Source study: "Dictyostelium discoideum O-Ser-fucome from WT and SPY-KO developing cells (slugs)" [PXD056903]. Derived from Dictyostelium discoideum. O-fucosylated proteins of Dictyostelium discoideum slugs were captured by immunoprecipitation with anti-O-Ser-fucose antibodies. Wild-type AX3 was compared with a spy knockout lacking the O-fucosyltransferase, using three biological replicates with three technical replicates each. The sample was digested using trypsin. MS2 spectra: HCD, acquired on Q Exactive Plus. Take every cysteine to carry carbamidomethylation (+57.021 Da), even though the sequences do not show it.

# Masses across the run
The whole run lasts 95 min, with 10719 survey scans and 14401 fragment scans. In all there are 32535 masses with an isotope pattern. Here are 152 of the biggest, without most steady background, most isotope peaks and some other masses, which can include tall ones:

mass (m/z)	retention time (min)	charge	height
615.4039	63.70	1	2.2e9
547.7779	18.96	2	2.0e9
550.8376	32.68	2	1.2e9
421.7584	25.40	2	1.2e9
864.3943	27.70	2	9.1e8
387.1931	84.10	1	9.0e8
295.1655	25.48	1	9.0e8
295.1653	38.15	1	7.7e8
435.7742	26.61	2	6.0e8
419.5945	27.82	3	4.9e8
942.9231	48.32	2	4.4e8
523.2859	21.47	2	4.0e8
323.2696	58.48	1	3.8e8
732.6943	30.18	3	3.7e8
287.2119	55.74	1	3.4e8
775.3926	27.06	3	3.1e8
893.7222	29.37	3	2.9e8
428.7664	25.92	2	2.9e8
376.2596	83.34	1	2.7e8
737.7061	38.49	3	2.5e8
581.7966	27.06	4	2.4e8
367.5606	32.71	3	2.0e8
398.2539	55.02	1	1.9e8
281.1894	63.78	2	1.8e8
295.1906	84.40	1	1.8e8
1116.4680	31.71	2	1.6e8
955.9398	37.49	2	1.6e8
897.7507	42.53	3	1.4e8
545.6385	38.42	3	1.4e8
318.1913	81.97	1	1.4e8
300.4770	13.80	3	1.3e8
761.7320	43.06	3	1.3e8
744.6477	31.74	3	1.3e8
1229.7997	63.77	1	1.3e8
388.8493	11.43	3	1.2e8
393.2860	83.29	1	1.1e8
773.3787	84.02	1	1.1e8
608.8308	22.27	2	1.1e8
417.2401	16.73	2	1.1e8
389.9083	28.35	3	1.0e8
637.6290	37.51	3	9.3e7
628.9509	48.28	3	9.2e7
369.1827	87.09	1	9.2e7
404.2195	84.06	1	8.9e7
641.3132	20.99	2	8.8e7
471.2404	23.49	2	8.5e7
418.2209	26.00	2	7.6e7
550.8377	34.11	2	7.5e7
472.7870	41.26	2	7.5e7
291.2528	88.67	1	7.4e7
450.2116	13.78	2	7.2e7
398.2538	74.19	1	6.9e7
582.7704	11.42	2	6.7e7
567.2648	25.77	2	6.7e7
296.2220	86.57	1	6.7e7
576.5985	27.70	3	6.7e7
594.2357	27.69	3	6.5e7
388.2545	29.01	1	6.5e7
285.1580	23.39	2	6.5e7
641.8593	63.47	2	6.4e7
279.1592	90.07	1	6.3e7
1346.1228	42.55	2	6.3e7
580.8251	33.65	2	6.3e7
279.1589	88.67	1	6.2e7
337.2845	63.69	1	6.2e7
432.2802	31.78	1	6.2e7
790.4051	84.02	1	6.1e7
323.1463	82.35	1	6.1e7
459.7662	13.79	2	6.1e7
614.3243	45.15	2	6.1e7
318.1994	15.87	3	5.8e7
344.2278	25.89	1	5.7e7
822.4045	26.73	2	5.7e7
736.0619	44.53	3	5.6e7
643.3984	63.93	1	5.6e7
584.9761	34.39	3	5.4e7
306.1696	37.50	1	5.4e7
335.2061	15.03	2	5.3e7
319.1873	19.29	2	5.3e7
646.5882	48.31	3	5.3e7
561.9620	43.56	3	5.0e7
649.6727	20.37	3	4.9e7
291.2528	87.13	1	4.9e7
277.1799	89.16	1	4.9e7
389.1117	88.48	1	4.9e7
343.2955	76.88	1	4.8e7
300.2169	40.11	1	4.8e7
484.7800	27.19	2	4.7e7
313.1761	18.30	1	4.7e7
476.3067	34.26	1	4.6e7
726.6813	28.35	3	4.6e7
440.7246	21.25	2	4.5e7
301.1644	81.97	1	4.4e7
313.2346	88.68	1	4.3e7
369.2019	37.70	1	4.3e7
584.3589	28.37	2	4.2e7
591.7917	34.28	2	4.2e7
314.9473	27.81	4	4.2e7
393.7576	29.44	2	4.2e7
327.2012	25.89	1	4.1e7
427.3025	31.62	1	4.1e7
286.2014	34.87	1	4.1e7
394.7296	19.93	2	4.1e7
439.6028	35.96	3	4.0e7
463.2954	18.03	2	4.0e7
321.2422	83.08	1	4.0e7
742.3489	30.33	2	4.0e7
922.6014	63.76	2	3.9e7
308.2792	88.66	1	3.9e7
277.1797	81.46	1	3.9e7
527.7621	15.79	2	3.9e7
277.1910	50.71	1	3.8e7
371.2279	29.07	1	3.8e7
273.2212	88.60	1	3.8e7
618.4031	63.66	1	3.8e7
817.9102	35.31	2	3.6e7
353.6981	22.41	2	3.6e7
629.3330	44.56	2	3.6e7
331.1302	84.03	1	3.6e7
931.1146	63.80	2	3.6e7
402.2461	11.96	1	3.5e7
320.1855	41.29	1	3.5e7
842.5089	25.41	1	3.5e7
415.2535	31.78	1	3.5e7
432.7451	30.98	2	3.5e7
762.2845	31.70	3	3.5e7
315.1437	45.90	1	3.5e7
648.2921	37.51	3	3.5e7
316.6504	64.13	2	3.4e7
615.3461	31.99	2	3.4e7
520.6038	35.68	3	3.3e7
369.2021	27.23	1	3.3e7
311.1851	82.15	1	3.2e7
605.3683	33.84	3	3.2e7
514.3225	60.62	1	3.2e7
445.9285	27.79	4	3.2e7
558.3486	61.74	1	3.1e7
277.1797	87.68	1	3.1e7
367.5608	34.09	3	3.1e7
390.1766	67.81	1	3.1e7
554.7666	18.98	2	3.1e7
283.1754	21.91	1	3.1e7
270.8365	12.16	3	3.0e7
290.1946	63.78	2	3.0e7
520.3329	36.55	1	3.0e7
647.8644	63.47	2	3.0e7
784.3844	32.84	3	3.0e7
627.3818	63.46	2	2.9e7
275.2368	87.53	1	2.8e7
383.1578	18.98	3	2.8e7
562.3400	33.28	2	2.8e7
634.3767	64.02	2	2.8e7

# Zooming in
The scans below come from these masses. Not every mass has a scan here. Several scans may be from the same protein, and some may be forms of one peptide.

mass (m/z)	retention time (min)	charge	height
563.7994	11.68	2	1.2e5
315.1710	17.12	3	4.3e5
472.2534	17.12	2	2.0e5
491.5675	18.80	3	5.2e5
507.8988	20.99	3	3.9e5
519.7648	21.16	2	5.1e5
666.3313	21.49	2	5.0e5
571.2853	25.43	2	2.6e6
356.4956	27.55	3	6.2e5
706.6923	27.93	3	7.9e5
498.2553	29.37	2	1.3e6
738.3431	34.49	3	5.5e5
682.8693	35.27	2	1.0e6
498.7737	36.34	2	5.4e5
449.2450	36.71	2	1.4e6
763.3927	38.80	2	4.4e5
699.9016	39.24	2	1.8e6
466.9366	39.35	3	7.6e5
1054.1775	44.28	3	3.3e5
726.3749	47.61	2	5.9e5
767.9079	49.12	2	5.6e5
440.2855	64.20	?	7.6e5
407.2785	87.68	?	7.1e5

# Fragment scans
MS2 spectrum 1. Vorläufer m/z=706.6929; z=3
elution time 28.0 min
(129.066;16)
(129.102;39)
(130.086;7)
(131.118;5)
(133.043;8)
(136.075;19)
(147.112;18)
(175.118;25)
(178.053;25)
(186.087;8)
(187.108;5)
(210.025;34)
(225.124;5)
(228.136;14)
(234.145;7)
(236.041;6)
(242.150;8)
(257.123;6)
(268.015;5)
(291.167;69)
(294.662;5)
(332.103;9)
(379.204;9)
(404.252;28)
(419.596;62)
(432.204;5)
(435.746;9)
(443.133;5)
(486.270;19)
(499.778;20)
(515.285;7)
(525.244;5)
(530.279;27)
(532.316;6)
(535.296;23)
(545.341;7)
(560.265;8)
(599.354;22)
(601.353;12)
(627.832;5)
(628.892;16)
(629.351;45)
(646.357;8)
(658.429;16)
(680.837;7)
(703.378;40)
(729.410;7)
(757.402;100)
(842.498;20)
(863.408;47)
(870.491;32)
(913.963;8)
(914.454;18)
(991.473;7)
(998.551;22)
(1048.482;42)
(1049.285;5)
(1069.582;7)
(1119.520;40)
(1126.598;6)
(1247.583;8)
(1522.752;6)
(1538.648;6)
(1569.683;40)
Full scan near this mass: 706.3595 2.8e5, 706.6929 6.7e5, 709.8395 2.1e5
What it could be:
1) MREIVQIQAGQCGNQIGSK isolated at M+1 | 99%
From: Tubulin beta chain (tubB, P32256)
Fragment matches: y(1) 147.112, y(2) 234.145, y(3) 291.167, y(4) 404.252, y(5) 532.316, y(6) 646.357, y(7) 703.378, y(8) 863.408, y(8) 2+ 432.204, y(9) 991.473, y(10) 1048.482, y(11) 1119.520, y(11) 2+ 560.265, y(12) 1247.583, y(13) 2+ 680.837, b(4) 530.279, b(5) 629.351, b(6) 757.402, b(6) 2+ 379.204, b(7) 870.491, b(7) 2+ 435.746, b(8) 998.551, b(8) 2+ 499.778, b(9) 1069.582, b(9) 2+ 535.296, b(10) 1126.598, b(11) 2+ 627.832, b(16) 2+ 913.963, y(1)-H2O 129.102, y(1)-NH3 130.086, y(5)-NH3 515.285, b(4)-NH3 2+ 257.123, a(5) 601.353, a(6) 729.410, a(7) 842.498, AG internal 129.066, GQ internal 186.087, VQ internal 228.136, QI internal 242.150, CGN internal 332.103, imm. C(cam) 133.043

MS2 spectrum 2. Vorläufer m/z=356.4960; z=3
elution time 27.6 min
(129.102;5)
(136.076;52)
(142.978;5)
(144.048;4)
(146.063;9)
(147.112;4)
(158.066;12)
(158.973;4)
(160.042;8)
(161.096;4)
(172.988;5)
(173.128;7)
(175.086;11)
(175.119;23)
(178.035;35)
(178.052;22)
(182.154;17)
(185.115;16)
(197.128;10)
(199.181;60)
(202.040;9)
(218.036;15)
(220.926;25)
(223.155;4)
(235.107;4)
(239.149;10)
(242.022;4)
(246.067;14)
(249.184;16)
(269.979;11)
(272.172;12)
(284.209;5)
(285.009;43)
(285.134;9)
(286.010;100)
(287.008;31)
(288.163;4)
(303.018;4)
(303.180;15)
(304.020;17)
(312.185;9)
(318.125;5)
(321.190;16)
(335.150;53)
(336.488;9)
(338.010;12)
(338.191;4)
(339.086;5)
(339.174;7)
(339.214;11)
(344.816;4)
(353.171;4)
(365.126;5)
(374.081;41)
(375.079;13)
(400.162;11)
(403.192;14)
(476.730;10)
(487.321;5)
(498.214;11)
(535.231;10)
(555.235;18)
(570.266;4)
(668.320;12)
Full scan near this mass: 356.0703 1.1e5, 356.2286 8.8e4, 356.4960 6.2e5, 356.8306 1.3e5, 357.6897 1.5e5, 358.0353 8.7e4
What it could be:
1) DFHIGYCR | 99%
From: Cytochrome b5 domain-containing protein (DDB_G0270752, Q55C71)
Fragment matches: y(1) 175.119, y(2) 335.150, y(3) 498.214, y(4) 555.235, y(5) 668.320, y(6) 2+ 403.192, y(7) 2+ 476.730, b(3) 400.162, b(5) 570.266, y(2)-NH3 318.125, a(2) 235.107, imm. Y 136.076

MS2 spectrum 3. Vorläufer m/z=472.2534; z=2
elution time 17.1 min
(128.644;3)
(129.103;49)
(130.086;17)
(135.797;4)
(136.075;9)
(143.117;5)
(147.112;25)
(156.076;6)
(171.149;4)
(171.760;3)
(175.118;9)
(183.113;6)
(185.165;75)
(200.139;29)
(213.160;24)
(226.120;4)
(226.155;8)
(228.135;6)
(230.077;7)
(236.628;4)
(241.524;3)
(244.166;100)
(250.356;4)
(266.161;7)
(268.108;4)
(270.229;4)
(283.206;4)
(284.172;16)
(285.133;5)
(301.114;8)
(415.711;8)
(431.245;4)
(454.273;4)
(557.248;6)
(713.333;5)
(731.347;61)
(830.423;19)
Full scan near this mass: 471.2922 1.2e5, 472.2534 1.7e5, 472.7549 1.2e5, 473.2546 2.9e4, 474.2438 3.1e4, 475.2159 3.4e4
What it could be:
1) IVDNAFHK | 95%
From: SrfA-induced gene J protein (sigJ, Q6TMJ3)
Fragment matches: y(1) 147.112, y(2) 284.172, y(3) 431.245, y(6) 731.347, y(7) 830.423, y(7) 2+ 415.711, b(2) 213.160, y(1)-H2O 129.103, y(1)-NH3 130.086, y(2)-H2O 266.161, y(6)-H2O 713.333, a(2) 185.165, DN internal 230.077, FH internal 285.133, DNA internal 301.114

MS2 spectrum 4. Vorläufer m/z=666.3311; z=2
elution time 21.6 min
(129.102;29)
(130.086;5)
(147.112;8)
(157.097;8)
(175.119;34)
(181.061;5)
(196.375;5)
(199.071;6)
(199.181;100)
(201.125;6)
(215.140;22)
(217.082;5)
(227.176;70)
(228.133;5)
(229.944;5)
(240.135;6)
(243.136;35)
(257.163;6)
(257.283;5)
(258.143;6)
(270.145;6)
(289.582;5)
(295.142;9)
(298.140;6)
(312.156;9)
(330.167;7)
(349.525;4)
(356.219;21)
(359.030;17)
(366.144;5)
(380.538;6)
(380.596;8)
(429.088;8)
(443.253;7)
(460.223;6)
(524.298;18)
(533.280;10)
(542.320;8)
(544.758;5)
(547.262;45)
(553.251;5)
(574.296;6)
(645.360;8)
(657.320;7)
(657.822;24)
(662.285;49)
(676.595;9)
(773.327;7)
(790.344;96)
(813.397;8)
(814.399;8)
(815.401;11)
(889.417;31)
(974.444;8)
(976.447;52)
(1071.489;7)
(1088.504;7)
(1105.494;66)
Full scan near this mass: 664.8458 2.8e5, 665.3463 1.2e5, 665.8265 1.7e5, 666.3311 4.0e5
What it could be:
1) LLESVQDSNGNR | 99%
From: Integrator complex subunit 3 homolog (ints3, Q55EZ4)
Fragment matches: y(1) 175.119, y(4) 460.223, y(5) 547.262, y(6) 662.285, y(7) 790.344, y(8) 889.417, y(9) 976.447, y(10) 1105.494, y(10) 2+ 553.251, b(2) 227.176, b(3) 356.219, b(4) 443.253, b(5) 542.320, y(7)-NH3 773.327, b(5)-H2O 524.298, a(2) 199.181, parent-H2O 2+ 657.320, parent-NH3 2+ 657.822, ES-H2O internal 199.071, LE-CO internal 215.140, ES internal 217.082, VQ internal 228.133, LE internal 243.136, LES-H2O internal 312.156, LES internal 330.167

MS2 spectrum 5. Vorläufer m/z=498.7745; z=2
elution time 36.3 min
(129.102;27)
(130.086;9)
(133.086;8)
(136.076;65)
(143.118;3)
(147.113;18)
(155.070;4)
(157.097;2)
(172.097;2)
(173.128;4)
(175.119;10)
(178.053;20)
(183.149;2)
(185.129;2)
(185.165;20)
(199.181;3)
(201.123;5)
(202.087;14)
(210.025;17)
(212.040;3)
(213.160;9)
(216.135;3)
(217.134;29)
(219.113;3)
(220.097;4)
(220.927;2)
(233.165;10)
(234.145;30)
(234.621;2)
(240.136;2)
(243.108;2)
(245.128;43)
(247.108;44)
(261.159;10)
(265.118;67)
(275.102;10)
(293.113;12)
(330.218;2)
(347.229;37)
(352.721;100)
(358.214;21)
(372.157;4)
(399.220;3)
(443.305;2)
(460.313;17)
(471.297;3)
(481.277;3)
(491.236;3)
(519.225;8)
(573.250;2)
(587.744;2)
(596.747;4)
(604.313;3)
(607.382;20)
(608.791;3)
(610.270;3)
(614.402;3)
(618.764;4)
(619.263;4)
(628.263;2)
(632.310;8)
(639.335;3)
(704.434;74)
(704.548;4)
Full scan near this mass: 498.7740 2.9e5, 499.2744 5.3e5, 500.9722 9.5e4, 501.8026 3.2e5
What it could be:
1) EYPFIISK | 98%
From: Integrator complex subunit 3 homolog (ints3, Q55EZ4)
Fragment matches: y(1) 147.113, y(2) 234.145, y(3) 347.229, y(4) 460.313, y(5) 607.382, y(6) 704.434, y(6) 2+ 352.721, b(2) 293.113, y(1)-H2O 129.102, y(1)-NH3 130.086, y(2)-H2O 216.135, b(2)-H2O 275.102, b(3)-H2O 372.157, b(4)-H2O 519.225, b(5)-H2O 632.310, a(2) 265.118, IS-CO internal 173.128, IS internal 201.123, PF-CO internal 217.134, FI-CO internal 233.165, PF internal 245.128, FI internal 261.159, PFI internal 358.214, PFII internal 471.297, imm. Y 136.076

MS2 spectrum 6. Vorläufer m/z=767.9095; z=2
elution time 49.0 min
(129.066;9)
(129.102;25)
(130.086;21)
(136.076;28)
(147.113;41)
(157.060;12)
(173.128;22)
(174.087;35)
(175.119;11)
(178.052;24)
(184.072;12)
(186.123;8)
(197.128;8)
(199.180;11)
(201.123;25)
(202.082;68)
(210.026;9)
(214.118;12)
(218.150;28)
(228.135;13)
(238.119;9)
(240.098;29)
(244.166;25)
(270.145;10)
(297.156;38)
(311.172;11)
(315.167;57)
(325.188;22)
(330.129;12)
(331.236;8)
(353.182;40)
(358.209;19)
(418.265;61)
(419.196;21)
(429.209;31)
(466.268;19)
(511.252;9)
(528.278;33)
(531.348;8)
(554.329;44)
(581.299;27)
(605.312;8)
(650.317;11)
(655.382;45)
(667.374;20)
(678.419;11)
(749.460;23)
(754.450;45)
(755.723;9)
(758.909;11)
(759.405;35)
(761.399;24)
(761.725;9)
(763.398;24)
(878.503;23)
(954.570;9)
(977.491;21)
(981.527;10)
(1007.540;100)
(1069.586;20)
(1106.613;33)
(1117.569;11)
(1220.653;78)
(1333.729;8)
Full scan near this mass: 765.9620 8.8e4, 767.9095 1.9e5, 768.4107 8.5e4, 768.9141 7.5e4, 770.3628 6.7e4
What it could be:
1) NSINVEEAFISLAK | 99%
From: Ras-related protein Rab-8A (rab8A, P20790)
Fragment matches: y(1) 147.113, y(2) 218.150, y(3) 331.236, y(4) 418.265, y(5) 531.348, y(6) 678.419, y(7) 749.460, y(8) 878.503, y(9) 1007.540, y(10) 1106.613, y(11) 1220.653, y(12) 1333.729, y(12) 2+ 667.374, b(2) 202.082, b(3) 315.167, b(4) 429.209, b(5) 528.278, y(1)-H2O 129.102, y(1)-NH3 130.086, y(2)-NH3 201.123, b(2)-H2O 184.072, b(3)-H2O 297.156, b(5)-NH3 511.252, a(2) 174.087, parent-H2O 2+ 758.909, parent-NH3 2+ 759.405, NV-CO internal 186.123, NV internal 214.118, IN internal 228.135, EEA internal 330.129

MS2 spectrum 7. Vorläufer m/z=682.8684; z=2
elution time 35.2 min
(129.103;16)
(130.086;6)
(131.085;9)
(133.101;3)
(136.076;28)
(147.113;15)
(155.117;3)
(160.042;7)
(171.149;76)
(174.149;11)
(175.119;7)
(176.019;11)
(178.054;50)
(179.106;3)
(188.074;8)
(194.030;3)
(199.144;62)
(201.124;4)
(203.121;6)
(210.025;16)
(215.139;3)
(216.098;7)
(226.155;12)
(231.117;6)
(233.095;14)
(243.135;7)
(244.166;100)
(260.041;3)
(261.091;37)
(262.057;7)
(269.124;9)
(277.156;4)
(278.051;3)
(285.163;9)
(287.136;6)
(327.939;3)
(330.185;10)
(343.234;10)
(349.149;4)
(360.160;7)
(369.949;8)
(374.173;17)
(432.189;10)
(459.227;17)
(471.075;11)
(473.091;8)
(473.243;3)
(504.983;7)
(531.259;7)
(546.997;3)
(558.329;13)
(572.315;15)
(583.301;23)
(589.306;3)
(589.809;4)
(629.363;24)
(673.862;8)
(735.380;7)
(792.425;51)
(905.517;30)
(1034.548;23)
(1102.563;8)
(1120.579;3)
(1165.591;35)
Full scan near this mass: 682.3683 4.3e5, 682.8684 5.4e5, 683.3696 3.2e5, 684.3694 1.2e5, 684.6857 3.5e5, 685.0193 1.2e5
What it could be: no peptide assigned

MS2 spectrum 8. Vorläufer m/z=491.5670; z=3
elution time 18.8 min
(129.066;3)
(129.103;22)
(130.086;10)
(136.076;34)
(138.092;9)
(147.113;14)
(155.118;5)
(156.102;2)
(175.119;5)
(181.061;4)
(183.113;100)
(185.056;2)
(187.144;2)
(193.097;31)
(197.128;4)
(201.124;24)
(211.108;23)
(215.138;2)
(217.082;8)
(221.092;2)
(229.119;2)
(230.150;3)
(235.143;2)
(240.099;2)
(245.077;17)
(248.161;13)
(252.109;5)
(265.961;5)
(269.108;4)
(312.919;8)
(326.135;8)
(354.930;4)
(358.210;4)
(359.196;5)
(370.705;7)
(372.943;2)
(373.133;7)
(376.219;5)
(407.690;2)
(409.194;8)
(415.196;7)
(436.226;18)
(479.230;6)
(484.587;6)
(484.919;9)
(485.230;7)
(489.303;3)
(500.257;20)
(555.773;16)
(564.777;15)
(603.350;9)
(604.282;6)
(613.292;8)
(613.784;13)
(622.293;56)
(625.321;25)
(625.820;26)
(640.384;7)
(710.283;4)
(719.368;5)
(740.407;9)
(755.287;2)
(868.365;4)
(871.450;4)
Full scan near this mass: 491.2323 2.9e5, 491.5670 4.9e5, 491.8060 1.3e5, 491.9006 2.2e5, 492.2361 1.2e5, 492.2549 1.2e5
What it could be:
1) EVDEQMHNIQTK isolated at M+1 | 99%
From: Tubulin beta chain (tubB, P32256)
Fragment matches: y(1) 147.113, y(2) 248.161, y(3) 376.219, y(4) 489.303, y(5) 603.350, y(6) 740.407, y(6) 2+ 370.705, y(7) 871.450, y(7) 2+ 436.226, y(8) 2+ 500.257, y(9) 2+ 564.777, y(10) 2+ 622.293, y(10) 3+ 415.196, b(2) 229.119, y(1)-H2O 129.103, y(1)-NH3 130.086, y(2)-H2O 230.150, y(3)-H2O 358.210, y(3)-NH3 359.196, y(9)-H2O 2+ 555.773, y(10)-H2O 2+ 613.292, y(10)-NH3 2+ 613.784, b(2)-H2O 211.108, b(3)-H2O 326.135, a(2) 201.124, parent-H2O 3+ 485.230, DE-CO internal 217.082, DE internal 245.077, HN internal 252.109, MH internal 269.108, DEQ internal 373.133

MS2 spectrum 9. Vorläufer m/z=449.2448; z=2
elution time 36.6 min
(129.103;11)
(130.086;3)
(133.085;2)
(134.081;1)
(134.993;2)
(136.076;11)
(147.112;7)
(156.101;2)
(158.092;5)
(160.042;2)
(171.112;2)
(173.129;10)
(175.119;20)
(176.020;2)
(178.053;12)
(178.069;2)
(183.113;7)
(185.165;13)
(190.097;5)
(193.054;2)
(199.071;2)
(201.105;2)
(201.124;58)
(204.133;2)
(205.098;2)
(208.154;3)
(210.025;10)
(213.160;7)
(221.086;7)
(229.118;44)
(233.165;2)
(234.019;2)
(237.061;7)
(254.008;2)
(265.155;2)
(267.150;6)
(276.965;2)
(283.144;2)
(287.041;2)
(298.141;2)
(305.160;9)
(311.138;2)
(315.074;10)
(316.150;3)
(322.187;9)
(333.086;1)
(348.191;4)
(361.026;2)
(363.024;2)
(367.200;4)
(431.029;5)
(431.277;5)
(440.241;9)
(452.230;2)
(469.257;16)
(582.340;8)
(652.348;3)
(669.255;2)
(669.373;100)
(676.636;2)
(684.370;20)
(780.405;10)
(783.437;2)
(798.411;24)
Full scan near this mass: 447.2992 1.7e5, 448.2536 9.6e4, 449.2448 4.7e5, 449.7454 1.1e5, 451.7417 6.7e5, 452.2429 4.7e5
What it could be:
1) VESLFFR | 98%
From: Large ribosomal subunit protein eL24 (rpl24, Q54VN6)
Fragment matches: y(1) 175.119, y(2) 322.187, y(3) 469.257, y(4) 582.340, y(5) 669.373, y(6) 798.411, b(2) 229.118, b(3) 316.150, y(1)-NH3 158.092, y(2)-NH3 305.160, y(3)-NH3 452.230, y(5)-NH3 652.348, y(6)-H2O 780.405, b(3)-H2O 298.141, a(2) 201.124, parent-H2O 2+ 440.241, SLF internal 348.191

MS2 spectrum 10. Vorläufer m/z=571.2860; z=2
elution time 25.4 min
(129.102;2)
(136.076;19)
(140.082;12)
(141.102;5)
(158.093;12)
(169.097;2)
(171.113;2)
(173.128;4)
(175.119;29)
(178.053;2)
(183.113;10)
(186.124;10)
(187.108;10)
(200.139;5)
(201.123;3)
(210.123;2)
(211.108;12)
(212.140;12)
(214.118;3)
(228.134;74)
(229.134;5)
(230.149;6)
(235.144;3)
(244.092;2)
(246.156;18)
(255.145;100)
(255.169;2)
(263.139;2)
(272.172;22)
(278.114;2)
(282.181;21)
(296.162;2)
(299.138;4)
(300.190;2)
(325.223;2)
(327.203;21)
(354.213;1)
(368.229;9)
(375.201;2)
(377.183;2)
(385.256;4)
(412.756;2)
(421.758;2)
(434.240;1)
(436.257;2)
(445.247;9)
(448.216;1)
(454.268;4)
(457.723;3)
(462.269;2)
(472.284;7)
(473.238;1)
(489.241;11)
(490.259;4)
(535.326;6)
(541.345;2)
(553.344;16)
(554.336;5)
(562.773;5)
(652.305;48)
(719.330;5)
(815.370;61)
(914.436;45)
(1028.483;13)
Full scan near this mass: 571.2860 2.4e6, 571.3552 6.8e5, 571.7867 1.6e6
What it could be:
1) INVYYNEAR | 99%
From: Tubulin beta chain (tubB, P32256)
Fragment matches: y(1) 175.119, y(2) 246.156, y(3) 375.201, y(4) 489.241, y(5) 652.305, y(6) 815.370, y(7) 914.436, y(7) 2+ 457.723, y(8) 1028.483, b(2) 228.134, b(3) 327.203, y(1)-NH3 158.093, b(2)-H2O 210.123, b(2)-NH3 211.108, b(4)-NH3 473.238, a(2) 200.139, parent-NH3 2+ 562.773, NV-CO internal 186.124, NV internal 214.118, VY-CO internal 235.144, NE internal 244.092, VY internal 263.139, YN internal 278.114, NVY internal 377.183, imm. Y 136.076

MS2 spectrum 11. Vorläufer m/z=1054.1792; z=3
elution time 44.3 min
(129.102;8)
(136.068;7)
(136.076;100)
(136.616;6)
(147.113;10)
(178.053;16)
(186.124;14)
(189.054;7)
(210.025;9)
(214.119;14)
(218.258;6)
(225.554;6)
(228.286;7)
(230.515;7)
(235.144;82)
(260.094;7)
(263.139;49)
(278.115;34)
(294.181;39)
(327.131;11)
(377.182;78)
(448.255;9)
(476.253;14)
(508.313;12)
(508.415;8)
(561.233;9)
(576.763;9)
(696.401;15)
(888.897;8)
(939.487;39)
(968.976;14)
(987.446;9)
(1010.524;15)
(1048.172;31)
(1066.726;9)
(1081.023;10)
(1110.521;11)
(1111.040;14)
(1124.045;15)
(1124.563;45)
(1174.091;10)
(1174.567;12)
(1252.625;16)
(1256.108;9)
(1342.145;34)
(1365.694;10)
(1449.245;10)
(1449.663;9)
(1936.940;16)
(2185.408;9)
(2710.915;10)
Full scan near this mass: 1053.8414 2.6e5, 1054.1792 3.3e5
What it could be:
1) VYNVSSYVSSHPGGDMILQNAGGESTTLFK isolated at M+2 | 90%
From: Cytochrome b5 domain-containing protein (DDB_G0270752, Q55C71)
Fragment matches: y(1) 147.113, y(2) 294.181, y(4) 508.313, y(6) 696.401, y(9) 939.487, y(10) 1010.524, y(11) 1124.563, y(12) 1252.625, y(13) 1365.694, y(22) 2+ 1124.045, y(26) 2+ 1342.145, b(2) 263.139, b(3) 377.182, b(4) 476.253, b(21) 2+ 1110.521, y(1)-H2O 129.102, b(17)-NH3 2+ 888.897, a(2) 235.144, a(4) 448.255, NV-CO internal 186.124, NV internal 214.119, YN internal 278.115, PGGD internal 327.131, imm. Y 136.076

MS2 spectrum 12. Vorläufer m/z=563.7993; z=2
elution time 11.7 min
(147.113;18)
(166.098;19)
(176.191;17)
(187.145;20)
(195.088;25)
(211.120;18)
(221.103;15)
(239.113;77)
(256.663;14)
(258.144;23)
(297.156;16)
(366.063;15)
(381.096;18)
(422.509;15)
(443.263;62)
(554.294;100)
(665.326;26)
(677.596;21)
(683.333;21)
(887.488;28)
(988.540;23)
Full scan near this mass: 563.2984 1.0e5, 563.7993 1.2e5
What it could be:
1) HTITTEPAQK isolated at M+1 | 99%
From: SrfA-induced gene J protein (sigJ, Q6TMJ3)
Fragment matches: y(1) 147.113, y(4) 443.263, y(8) 887.488, y(9) 988.540, b(2) 239.113, b(5) 554.294, b(6) 683.333, y(2)-NH3 258.144, b(2)-H2O 221.103, b(6)-H2O 665.326, a(2) 211.120, PAQ internal 297.156

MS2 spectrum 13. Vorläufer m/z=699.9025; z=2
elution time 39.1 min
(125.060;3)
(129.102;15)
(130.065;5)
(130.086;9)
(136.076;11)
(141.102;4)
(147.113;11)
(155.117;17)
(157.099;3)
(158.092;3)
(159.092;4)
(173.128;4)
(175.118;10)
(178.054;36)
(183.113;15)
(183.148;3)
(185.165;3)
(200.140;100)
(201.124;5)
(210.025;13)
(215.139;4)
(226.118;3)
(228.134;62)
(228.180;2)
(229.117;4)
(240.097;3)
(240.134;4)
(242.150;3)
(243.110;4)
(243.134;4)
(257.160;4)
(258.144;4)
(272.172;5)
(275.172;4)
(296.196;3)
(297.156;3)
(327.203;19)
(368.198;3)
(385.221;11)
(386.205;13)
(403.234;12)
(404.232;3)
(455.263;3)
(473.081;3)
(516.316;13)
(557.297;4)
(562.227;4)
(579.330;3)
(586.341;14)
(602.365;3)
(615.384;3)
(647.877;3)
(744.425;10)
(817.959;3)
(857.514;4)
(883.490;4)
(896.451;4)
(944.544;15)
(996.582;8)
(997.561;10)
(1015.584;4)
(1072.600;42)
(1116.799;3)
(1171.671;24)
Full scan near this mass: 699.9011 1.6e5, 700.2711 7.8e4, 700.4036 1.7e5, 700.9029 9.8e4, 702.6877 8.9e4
What it could be:
1) NIVGASLEVIQQK | 99%
From: Large ribosomal subunit protein eL24 (rpl24, Q54VN6)
Fragment matches: y(1) 147.113, y(2) 275.172, y(3) 403.234, y(4) 516.316, y(5) 615.384, y(6) 744.425, y(7) 857.514, y(8) 944.544, y(9) 1015.584, y(10) 1072.600, y(11) 1171.671, y(11) 2+ 586.341, b(2) 228.134, b(3) 327.203, b(5) 455.263, b(9) 883.490, b(10) 996.582, y(1)-H2O 129.102, y(1)-NH3 130.086, y(2)-H2O 257.160, y(2)-NH3 258.144, y(3)-H2O 385.221, y(3)-NH3 386.205, y(9)-H2O 997.561, a(2) 200.140, VG internal 157.099, SL-CO internal 173.128, SL-H2O internal 183.113, SL internal 201.124, LE-CO internal 215.139, EV internal 229.117, IQ internal 242.150, LE internal 243.134

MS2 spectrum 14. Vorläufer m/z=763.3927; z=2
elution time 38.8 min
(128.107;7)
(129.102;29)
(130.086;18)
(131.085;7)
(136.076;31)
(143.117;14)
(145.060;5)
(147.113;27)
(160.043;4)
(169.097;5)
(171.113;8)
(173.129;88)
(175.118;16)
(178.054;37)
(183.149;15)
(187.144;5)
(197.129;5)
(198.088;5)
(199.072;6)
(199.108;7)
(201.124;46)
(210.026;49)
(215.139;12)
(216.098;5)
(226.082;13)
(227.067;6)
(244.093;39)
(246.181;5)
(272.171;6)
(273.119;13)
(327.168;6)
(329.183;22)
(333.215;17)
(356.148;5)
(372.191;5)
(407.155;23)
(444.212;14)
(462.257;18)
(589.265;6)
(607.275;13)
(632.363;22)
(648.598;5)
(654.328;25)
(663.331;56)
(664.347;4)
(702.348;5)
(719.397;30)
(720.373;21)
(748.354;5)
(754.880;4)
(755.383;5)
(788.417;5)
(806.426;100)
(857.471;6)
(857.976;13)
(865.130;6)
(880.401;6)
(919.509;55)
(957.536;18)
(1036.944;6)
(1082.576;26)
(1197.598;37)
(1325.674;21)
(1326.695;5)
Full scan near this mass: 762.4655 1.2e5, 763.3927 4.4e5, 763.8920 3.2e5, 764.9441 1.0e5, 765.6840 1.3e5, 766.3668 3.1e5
What it could be:
1) TVQDYISSGIESVK | 99%
From: SrfA-induced gene J protein (sigJ, Q6TMJ3)
Fragment matches: y(1) 147.113, y(2) 246.181, y(3) 333.215, y(4) 462.257, y(6) 632.363, y(7) 719.397, y(8) 806.426, y(9) 919.509, y(10) 1082.576, y(11) 1197.598, y(12) 1325.674, y(12) 2+ 663.331, b(2) 201.124, b(3) 329.183, b(4) 444.212, b(5) 607.275, y(1)-H2O 129.102, y(1)-NH3 130.086, y(8)-H2O 788.417, y(12)-H2O 2+ 654.328, b(5)-H2O 589.265, b(6)-H2O 702.348, a(2) 173.129, parent-NH3 2+ 754.880, GI-CO internal 143.117, SG internal 145.060, GI internal 171.113, QD-CO internal 216.098, QD internal 244.093, QDY internal 407.155, imm. Y 136.076, parent-NH3 2+ isotope 755.383

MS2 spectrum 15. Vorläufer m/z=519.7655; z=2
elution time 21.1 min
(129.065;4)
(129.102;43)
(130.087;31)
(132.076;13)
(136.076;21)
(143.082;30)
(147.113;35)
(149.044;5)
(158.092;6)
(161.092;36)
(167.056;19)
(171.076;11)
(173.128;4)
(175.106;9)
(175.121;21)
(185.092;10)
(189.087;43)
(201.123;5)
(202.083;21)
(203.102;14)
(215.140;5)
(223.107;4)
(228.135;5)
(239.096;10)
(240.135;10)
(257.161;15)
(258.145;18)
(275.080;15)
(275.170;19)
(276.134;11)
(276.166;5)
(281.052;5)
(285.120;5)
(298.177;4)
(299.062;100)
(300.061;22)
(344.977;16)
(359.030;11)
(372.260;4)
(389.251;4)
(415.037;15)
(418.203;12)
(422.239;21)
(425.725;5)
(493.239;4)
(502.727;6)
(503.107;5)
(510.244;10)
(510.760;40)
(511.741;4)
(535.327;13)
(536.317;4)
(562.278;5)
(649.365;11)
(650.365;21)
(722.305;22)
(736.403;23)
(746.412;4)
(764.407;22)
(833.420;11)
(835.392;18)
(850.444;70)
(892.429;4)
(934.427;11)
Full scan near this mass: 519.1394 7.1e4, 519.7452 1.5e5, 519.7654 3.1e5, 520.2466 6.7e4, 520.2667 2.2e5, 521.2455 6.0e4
What it could be:
1) STNSNLFQK | 99%
From: Integrator complex subunit 3 homolog (ints3, Q55EZ4)
Fragment matches: y(1) 147.113, y(2) 275.170, y(3) 422.239, y(4) 535.327, y(5) 649.365, y(6) 736.403, y(7) 850.444, y(7) 2+ 425.725, b(2) 189.087, b(8) 892.429, y(1)-H2O 129.102, y(1)-NH3 130.087, y(2)-H2O 257.161, y(2)-NH3 258.145, y(7)-NH3 833.420, b(2)-H2O 171.076, b(3)-H2O 285.120, a(2) 161.092, parent-H2O 2+ 510.760

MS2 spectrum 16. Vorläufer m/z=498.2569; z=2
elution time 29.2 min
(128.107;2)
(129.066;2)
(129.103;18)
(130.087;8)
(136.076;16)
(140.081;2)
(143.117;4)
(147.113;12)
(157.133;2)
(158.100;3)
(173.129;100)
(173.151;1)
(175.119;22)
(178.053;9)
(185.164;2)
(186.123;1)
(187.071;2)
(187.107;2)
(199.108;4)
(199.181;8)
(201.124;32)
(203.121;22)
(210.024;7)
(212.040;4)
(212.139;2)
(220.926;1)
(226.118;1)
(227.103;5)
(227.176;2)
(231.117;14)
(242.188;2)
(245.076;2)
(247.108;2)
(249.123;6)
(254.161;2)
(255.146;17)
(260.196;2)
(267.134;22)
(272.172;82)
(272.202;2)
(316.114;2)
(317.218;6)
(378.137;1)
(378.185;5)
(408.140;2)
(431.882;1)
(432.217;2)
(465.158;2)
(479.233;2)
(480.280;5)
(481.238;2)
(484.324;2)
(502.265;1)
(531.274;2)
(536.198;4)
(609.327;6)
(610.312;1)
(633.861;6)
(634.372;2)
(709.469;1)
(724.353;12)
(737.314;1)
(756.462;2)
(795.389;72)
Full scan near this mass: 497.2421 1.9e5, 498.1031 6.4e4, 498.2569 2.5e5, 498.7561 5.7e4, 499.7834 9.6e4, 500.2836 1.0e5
What it could be:
1) SLADEYGIK | 99%
From: Ras-related protein Rab-8A (rab8A, P20790) (or a close relative)
Fragment matches: y(1) 147.113, y(2) 260.196, y(3) 317.218, y(4) 480.280, y(5) 609.327, y(6) 724.353, y(7) 795.389, b(2) 201.124, y(1)-H2O 129.103, y(1)-NH3 130.087, y(2)-H2O 242.188, a(2) 173.129, AD internal 187.071, DE internal 245.076, ADE internal 316.114, DEY internal 408.140, imm. Y 136.076

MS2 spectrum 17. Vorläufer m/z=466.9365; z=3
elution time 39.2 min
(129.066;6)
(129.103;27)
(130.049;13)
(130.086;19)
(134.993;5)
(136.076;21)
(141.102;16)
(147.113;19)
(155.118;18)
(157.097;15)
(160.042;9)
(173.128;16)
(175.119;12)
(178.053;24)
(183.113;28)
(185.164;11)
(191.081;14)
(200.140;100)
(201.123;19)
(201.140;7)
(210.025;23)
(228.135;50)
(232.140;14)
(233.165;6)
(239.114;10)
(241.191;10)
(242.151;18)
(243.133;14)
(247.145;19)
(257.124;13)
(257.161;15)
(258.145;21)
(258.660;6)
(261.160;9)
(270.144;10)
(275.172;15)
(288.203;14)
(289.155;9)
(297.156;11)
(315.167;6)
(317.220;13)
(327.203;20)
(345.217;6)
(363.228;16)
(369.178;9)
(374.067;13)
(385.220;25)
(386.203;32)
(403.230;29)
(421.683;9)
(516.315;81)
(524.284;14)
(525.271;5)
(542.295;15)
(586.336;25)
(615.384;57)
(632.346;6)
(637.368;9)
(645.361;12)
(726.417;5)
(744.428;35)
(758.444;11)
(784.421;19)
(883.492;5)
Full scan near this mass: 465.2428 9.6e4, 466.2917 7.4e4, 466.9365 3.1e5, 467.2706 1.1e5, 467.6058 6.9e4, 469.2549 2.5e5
Same neutral mass as scan 13, at another charge and at about the same time. Shared peaks include that scan's b(9), y(1), y(2), y(3), y(4), y(5), y(6) and y(11) 2+.
What it could be:
1) NIVGASLEVIQQK | 99%
From: Large ribosomal subunit protein eL24 (rpl24, Q54VN6)
Fragment matches: y(1) 147.113, y(2) 275.172, y(3) 403.230, y(4) 516.315, y(4) 2+ 258.660, y(5) 615.384, y(6) 744.428, y(11) 2+ 586.336, b(2) 228.135, b(3) 327.203, b(6) 542.295, b(8) 784.421, b(9) 883.492, y(1)-H2O 129.103, y(1)-NH3 130.086, y(2)-H2O 257.161, y(2)-NH3 258.145, y(3)-H2O 385.220, y(3)-NH3 386.203, y(6)-H2O 726.417, b(6)-H2O 524.284, b(6)-NH3 525.271, b(7)-H2O 637.368, a(2) 200.140, GA internal 129.066, VG internal 157.097, SL-CO internal 173.128, SL-H2O internal 183.113, SL internal 201.123, IQ internal 242.151, LE internal 243.133, QQ internal 257.124, VGAS internal 315.167, a(2) isotope 201.140

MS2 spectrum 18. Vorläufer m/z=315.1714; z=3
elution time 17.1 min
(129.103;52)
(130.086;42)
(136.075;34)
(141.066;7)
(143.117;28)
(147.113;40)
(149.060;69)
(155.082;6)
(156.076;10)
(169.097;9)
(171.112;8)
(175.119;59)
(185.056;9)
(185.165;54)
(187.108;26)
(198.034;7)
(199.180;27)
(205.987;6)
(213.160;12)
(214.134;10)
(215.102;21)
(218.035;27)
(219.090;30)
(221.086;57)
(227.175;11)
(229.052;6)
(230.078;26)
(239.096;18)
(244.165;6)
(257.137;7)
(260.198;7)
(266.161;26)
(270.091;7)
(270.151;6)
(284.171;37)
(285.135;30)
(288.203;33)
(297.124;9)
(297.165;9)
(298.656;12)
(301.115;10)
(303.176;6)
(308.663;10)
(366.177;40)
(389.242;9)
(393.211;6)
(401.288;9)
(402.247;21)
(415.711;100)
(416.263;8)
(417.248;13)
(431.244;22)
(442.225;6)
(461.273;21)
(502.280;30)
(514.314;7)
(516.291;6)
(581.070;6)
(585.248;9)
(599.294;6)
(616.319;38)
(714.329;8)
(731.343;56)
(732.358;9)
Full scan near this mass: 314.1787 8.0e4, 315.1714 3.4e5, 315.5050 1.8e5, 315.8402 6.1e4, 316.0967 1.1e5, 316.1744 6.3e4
Same neutral mass as scan 3, at another charge and at about the same time. The peaks in common include scan 3's b(2), y(1), y(2), y(3), y(6) and y(7) 2+.
What it could be:
1) IVDNAFHK | 99%
From: SrfA-induced gene J protein (sigJ, Q6TMJ3)
Fragment matches: y(1) 147.113, y(2) 284.171, y(3) 431.244, y(4) 502.280, y(5) 616.319, y(5) 2+ 308.663, y(6) 731.343, y(6) 2+ 366.177, y(7) 2+ 415.711, b(2) 213.160, b(4) 442.225, y(1)-H2O 129.103, y(1)-NH3 130.086, y(2)-H2O 266.161, y(5)-NH3 599.294, y(6)-NH3 714.329, a(2) 185.165, DNA internal 301.115

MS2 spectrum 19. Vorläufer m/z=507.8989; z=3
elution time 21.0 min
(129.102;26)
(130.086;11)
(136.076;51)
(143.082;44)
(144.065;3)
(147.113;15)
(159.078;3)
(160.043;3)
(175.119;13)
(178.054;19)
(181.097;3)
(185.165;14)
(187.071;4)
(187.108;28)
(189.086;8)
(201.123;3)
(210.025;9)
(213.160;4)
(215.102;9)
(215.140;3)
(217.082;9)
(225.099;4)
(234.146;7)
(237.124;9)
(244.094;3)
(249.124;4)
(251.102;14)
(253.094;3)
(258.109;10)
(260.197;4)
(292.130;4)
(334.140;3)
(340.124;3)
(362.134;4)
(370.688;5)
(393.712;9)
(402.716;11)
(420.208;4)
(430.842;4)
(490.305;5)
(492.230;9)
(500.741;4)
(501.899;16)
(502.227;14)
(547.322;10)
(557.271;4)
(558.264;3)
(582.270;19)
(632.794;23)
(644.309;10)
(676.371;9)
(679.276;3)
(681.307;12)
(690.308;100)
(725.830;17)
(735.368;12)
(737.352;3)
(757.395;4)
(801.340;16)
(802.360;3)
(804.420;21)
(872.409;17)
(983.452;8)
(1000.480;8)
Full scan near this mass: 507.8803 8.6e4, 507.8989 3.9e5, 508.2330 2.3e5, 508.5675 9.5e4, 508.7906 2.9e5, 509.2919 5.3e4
What it could be:
1) AADTYQDLSHDASK | 99%
From: SrfA-induced gene J protein (sigJ, Q6TMJ3)
Fragment matches: y(1) 147.113, y(2) 234.146, y(4) 420.208, y(5) 557.271, y(6) 644.309, y(7) 757.395, y(8) 872.409, y(9) 1000.480, y(9) 2+ 500.741, y(10) 2+ 582.270, y(11) 2+ 632.794, y(12) 2+ 690.308, y(13) 2+ 725.830, b(2) 143.082, b(3) 258.109, y(1)-H2O 129.102, y(1)-NH3 130.086, y(7)-NH3 2+ 370.688, y(9)-NH3 983.452, y(9)-NH3 2+ 492.230, y(12)-H2O 2+ 681.307, b(13)-H2O 2+ 679.276, parent-H2O 3+ 501.899, parent-NH3 3+ 502.227, AS internal 159.078, AD internal 187.071, DT-CO internal 189.086, LS internal 201.123, DT internal 217.082, SH internal 225.099, QD internal 244.094, HD internal 253.094, YQ internal 292.130, SHD internal 340.124, imm. Y 136.076

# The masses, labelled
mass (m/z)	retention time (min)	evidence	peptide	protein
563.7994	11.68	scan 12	HTITTEPAQK isolated at M+1	sigJ
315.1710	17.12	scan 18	IVDNAFHK	sigJ
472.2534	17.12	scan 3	IVDNAFHK	sigJ
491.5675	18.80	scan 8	EVDEQMHNIQTK isolated at M+1	tubB
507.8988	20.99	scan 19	AADTYQDLSHDASK	sigJ
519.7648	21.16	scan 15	STNSNLFQK	ints3
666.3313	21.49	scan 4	LLESVQDSNGNR	ints3
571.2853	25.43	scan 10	INVYYNEAR	tubB
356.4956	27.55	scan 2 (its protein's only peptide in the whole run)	DFHIGYCR	Cytochrome b5 domain-containing protein (Q55C71) (rests on one peptide)
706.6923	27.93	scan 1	MREIVQIQAGQCGNQIGSK isolated at M+1	tubB
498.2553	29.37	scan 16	SLADEYGIK	rab8A (or a close relative)
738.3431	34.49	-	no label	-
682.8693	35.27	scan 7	no label	-
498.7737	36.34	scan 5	EYPFIISK	ints3
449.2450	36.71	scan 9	VESLFFR	rpl24
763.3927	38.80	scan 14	TVQDYISSGIESVK	sigJ
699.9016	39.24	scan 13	NIVGASLEVIQQK	rpl24
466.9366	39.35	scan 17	NIVGASLEVIQQK	rpl24
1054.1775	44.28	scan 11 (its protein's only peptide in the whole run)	VYNVSSYVSSHPGGDMILQNAGGESTTLFK isolated at M+2	Cytochrome b5 domain-containing protein (Q55C71) (rests on one peptide)
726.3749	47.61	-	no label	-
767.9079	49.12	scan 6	NSINVEEAFISLAK	rab8A
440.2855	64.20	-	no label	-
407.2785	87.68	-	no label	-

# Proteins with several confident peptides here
- Scans 1, 8 and 10: 3 peptides of Tubulin beta chain (tubB, P32256). These scans cover residues 1-19, 52-60 and 330-341 of its 455 residues.
- Scans 2 and 11: 2 peptides of Cytochrome b5 domain-containing protein (DDB_G0270752, Q55C71). These scans cover residues 116-145 and 159-166 of its 184 residues.
- Scans 3, 12, 14, 18 and 19: 4 peptides of SrfA-induced gene J protein (sigJ, Q6TMJ3). These scans cover residues 65-88, 236-249 and 338-345 of its 357 residues.
- Scans 4, 5 and 15: 3 peptides of Integrator complex subunit 3 homolog (ints3, Q55EZ4). These scans cover residues 1195-1206, 1342-1349 and 1469-1477 of its 1520 residues.
- Scans 6 and 16: 2 peptides of Ras-related protein Rab-8A (rab8A, P20790). These scans cover residues 145-153 and 161-174 of its 208 residues. 1 of the peptides could also come from a close relative.
- Scans 9, 13 and 17: 2 peptides of Large ribosomal subunit protein eL24 (rpl24, Q54VN6). These scans cover residues 36-42 and 81-93 of its 127 residues.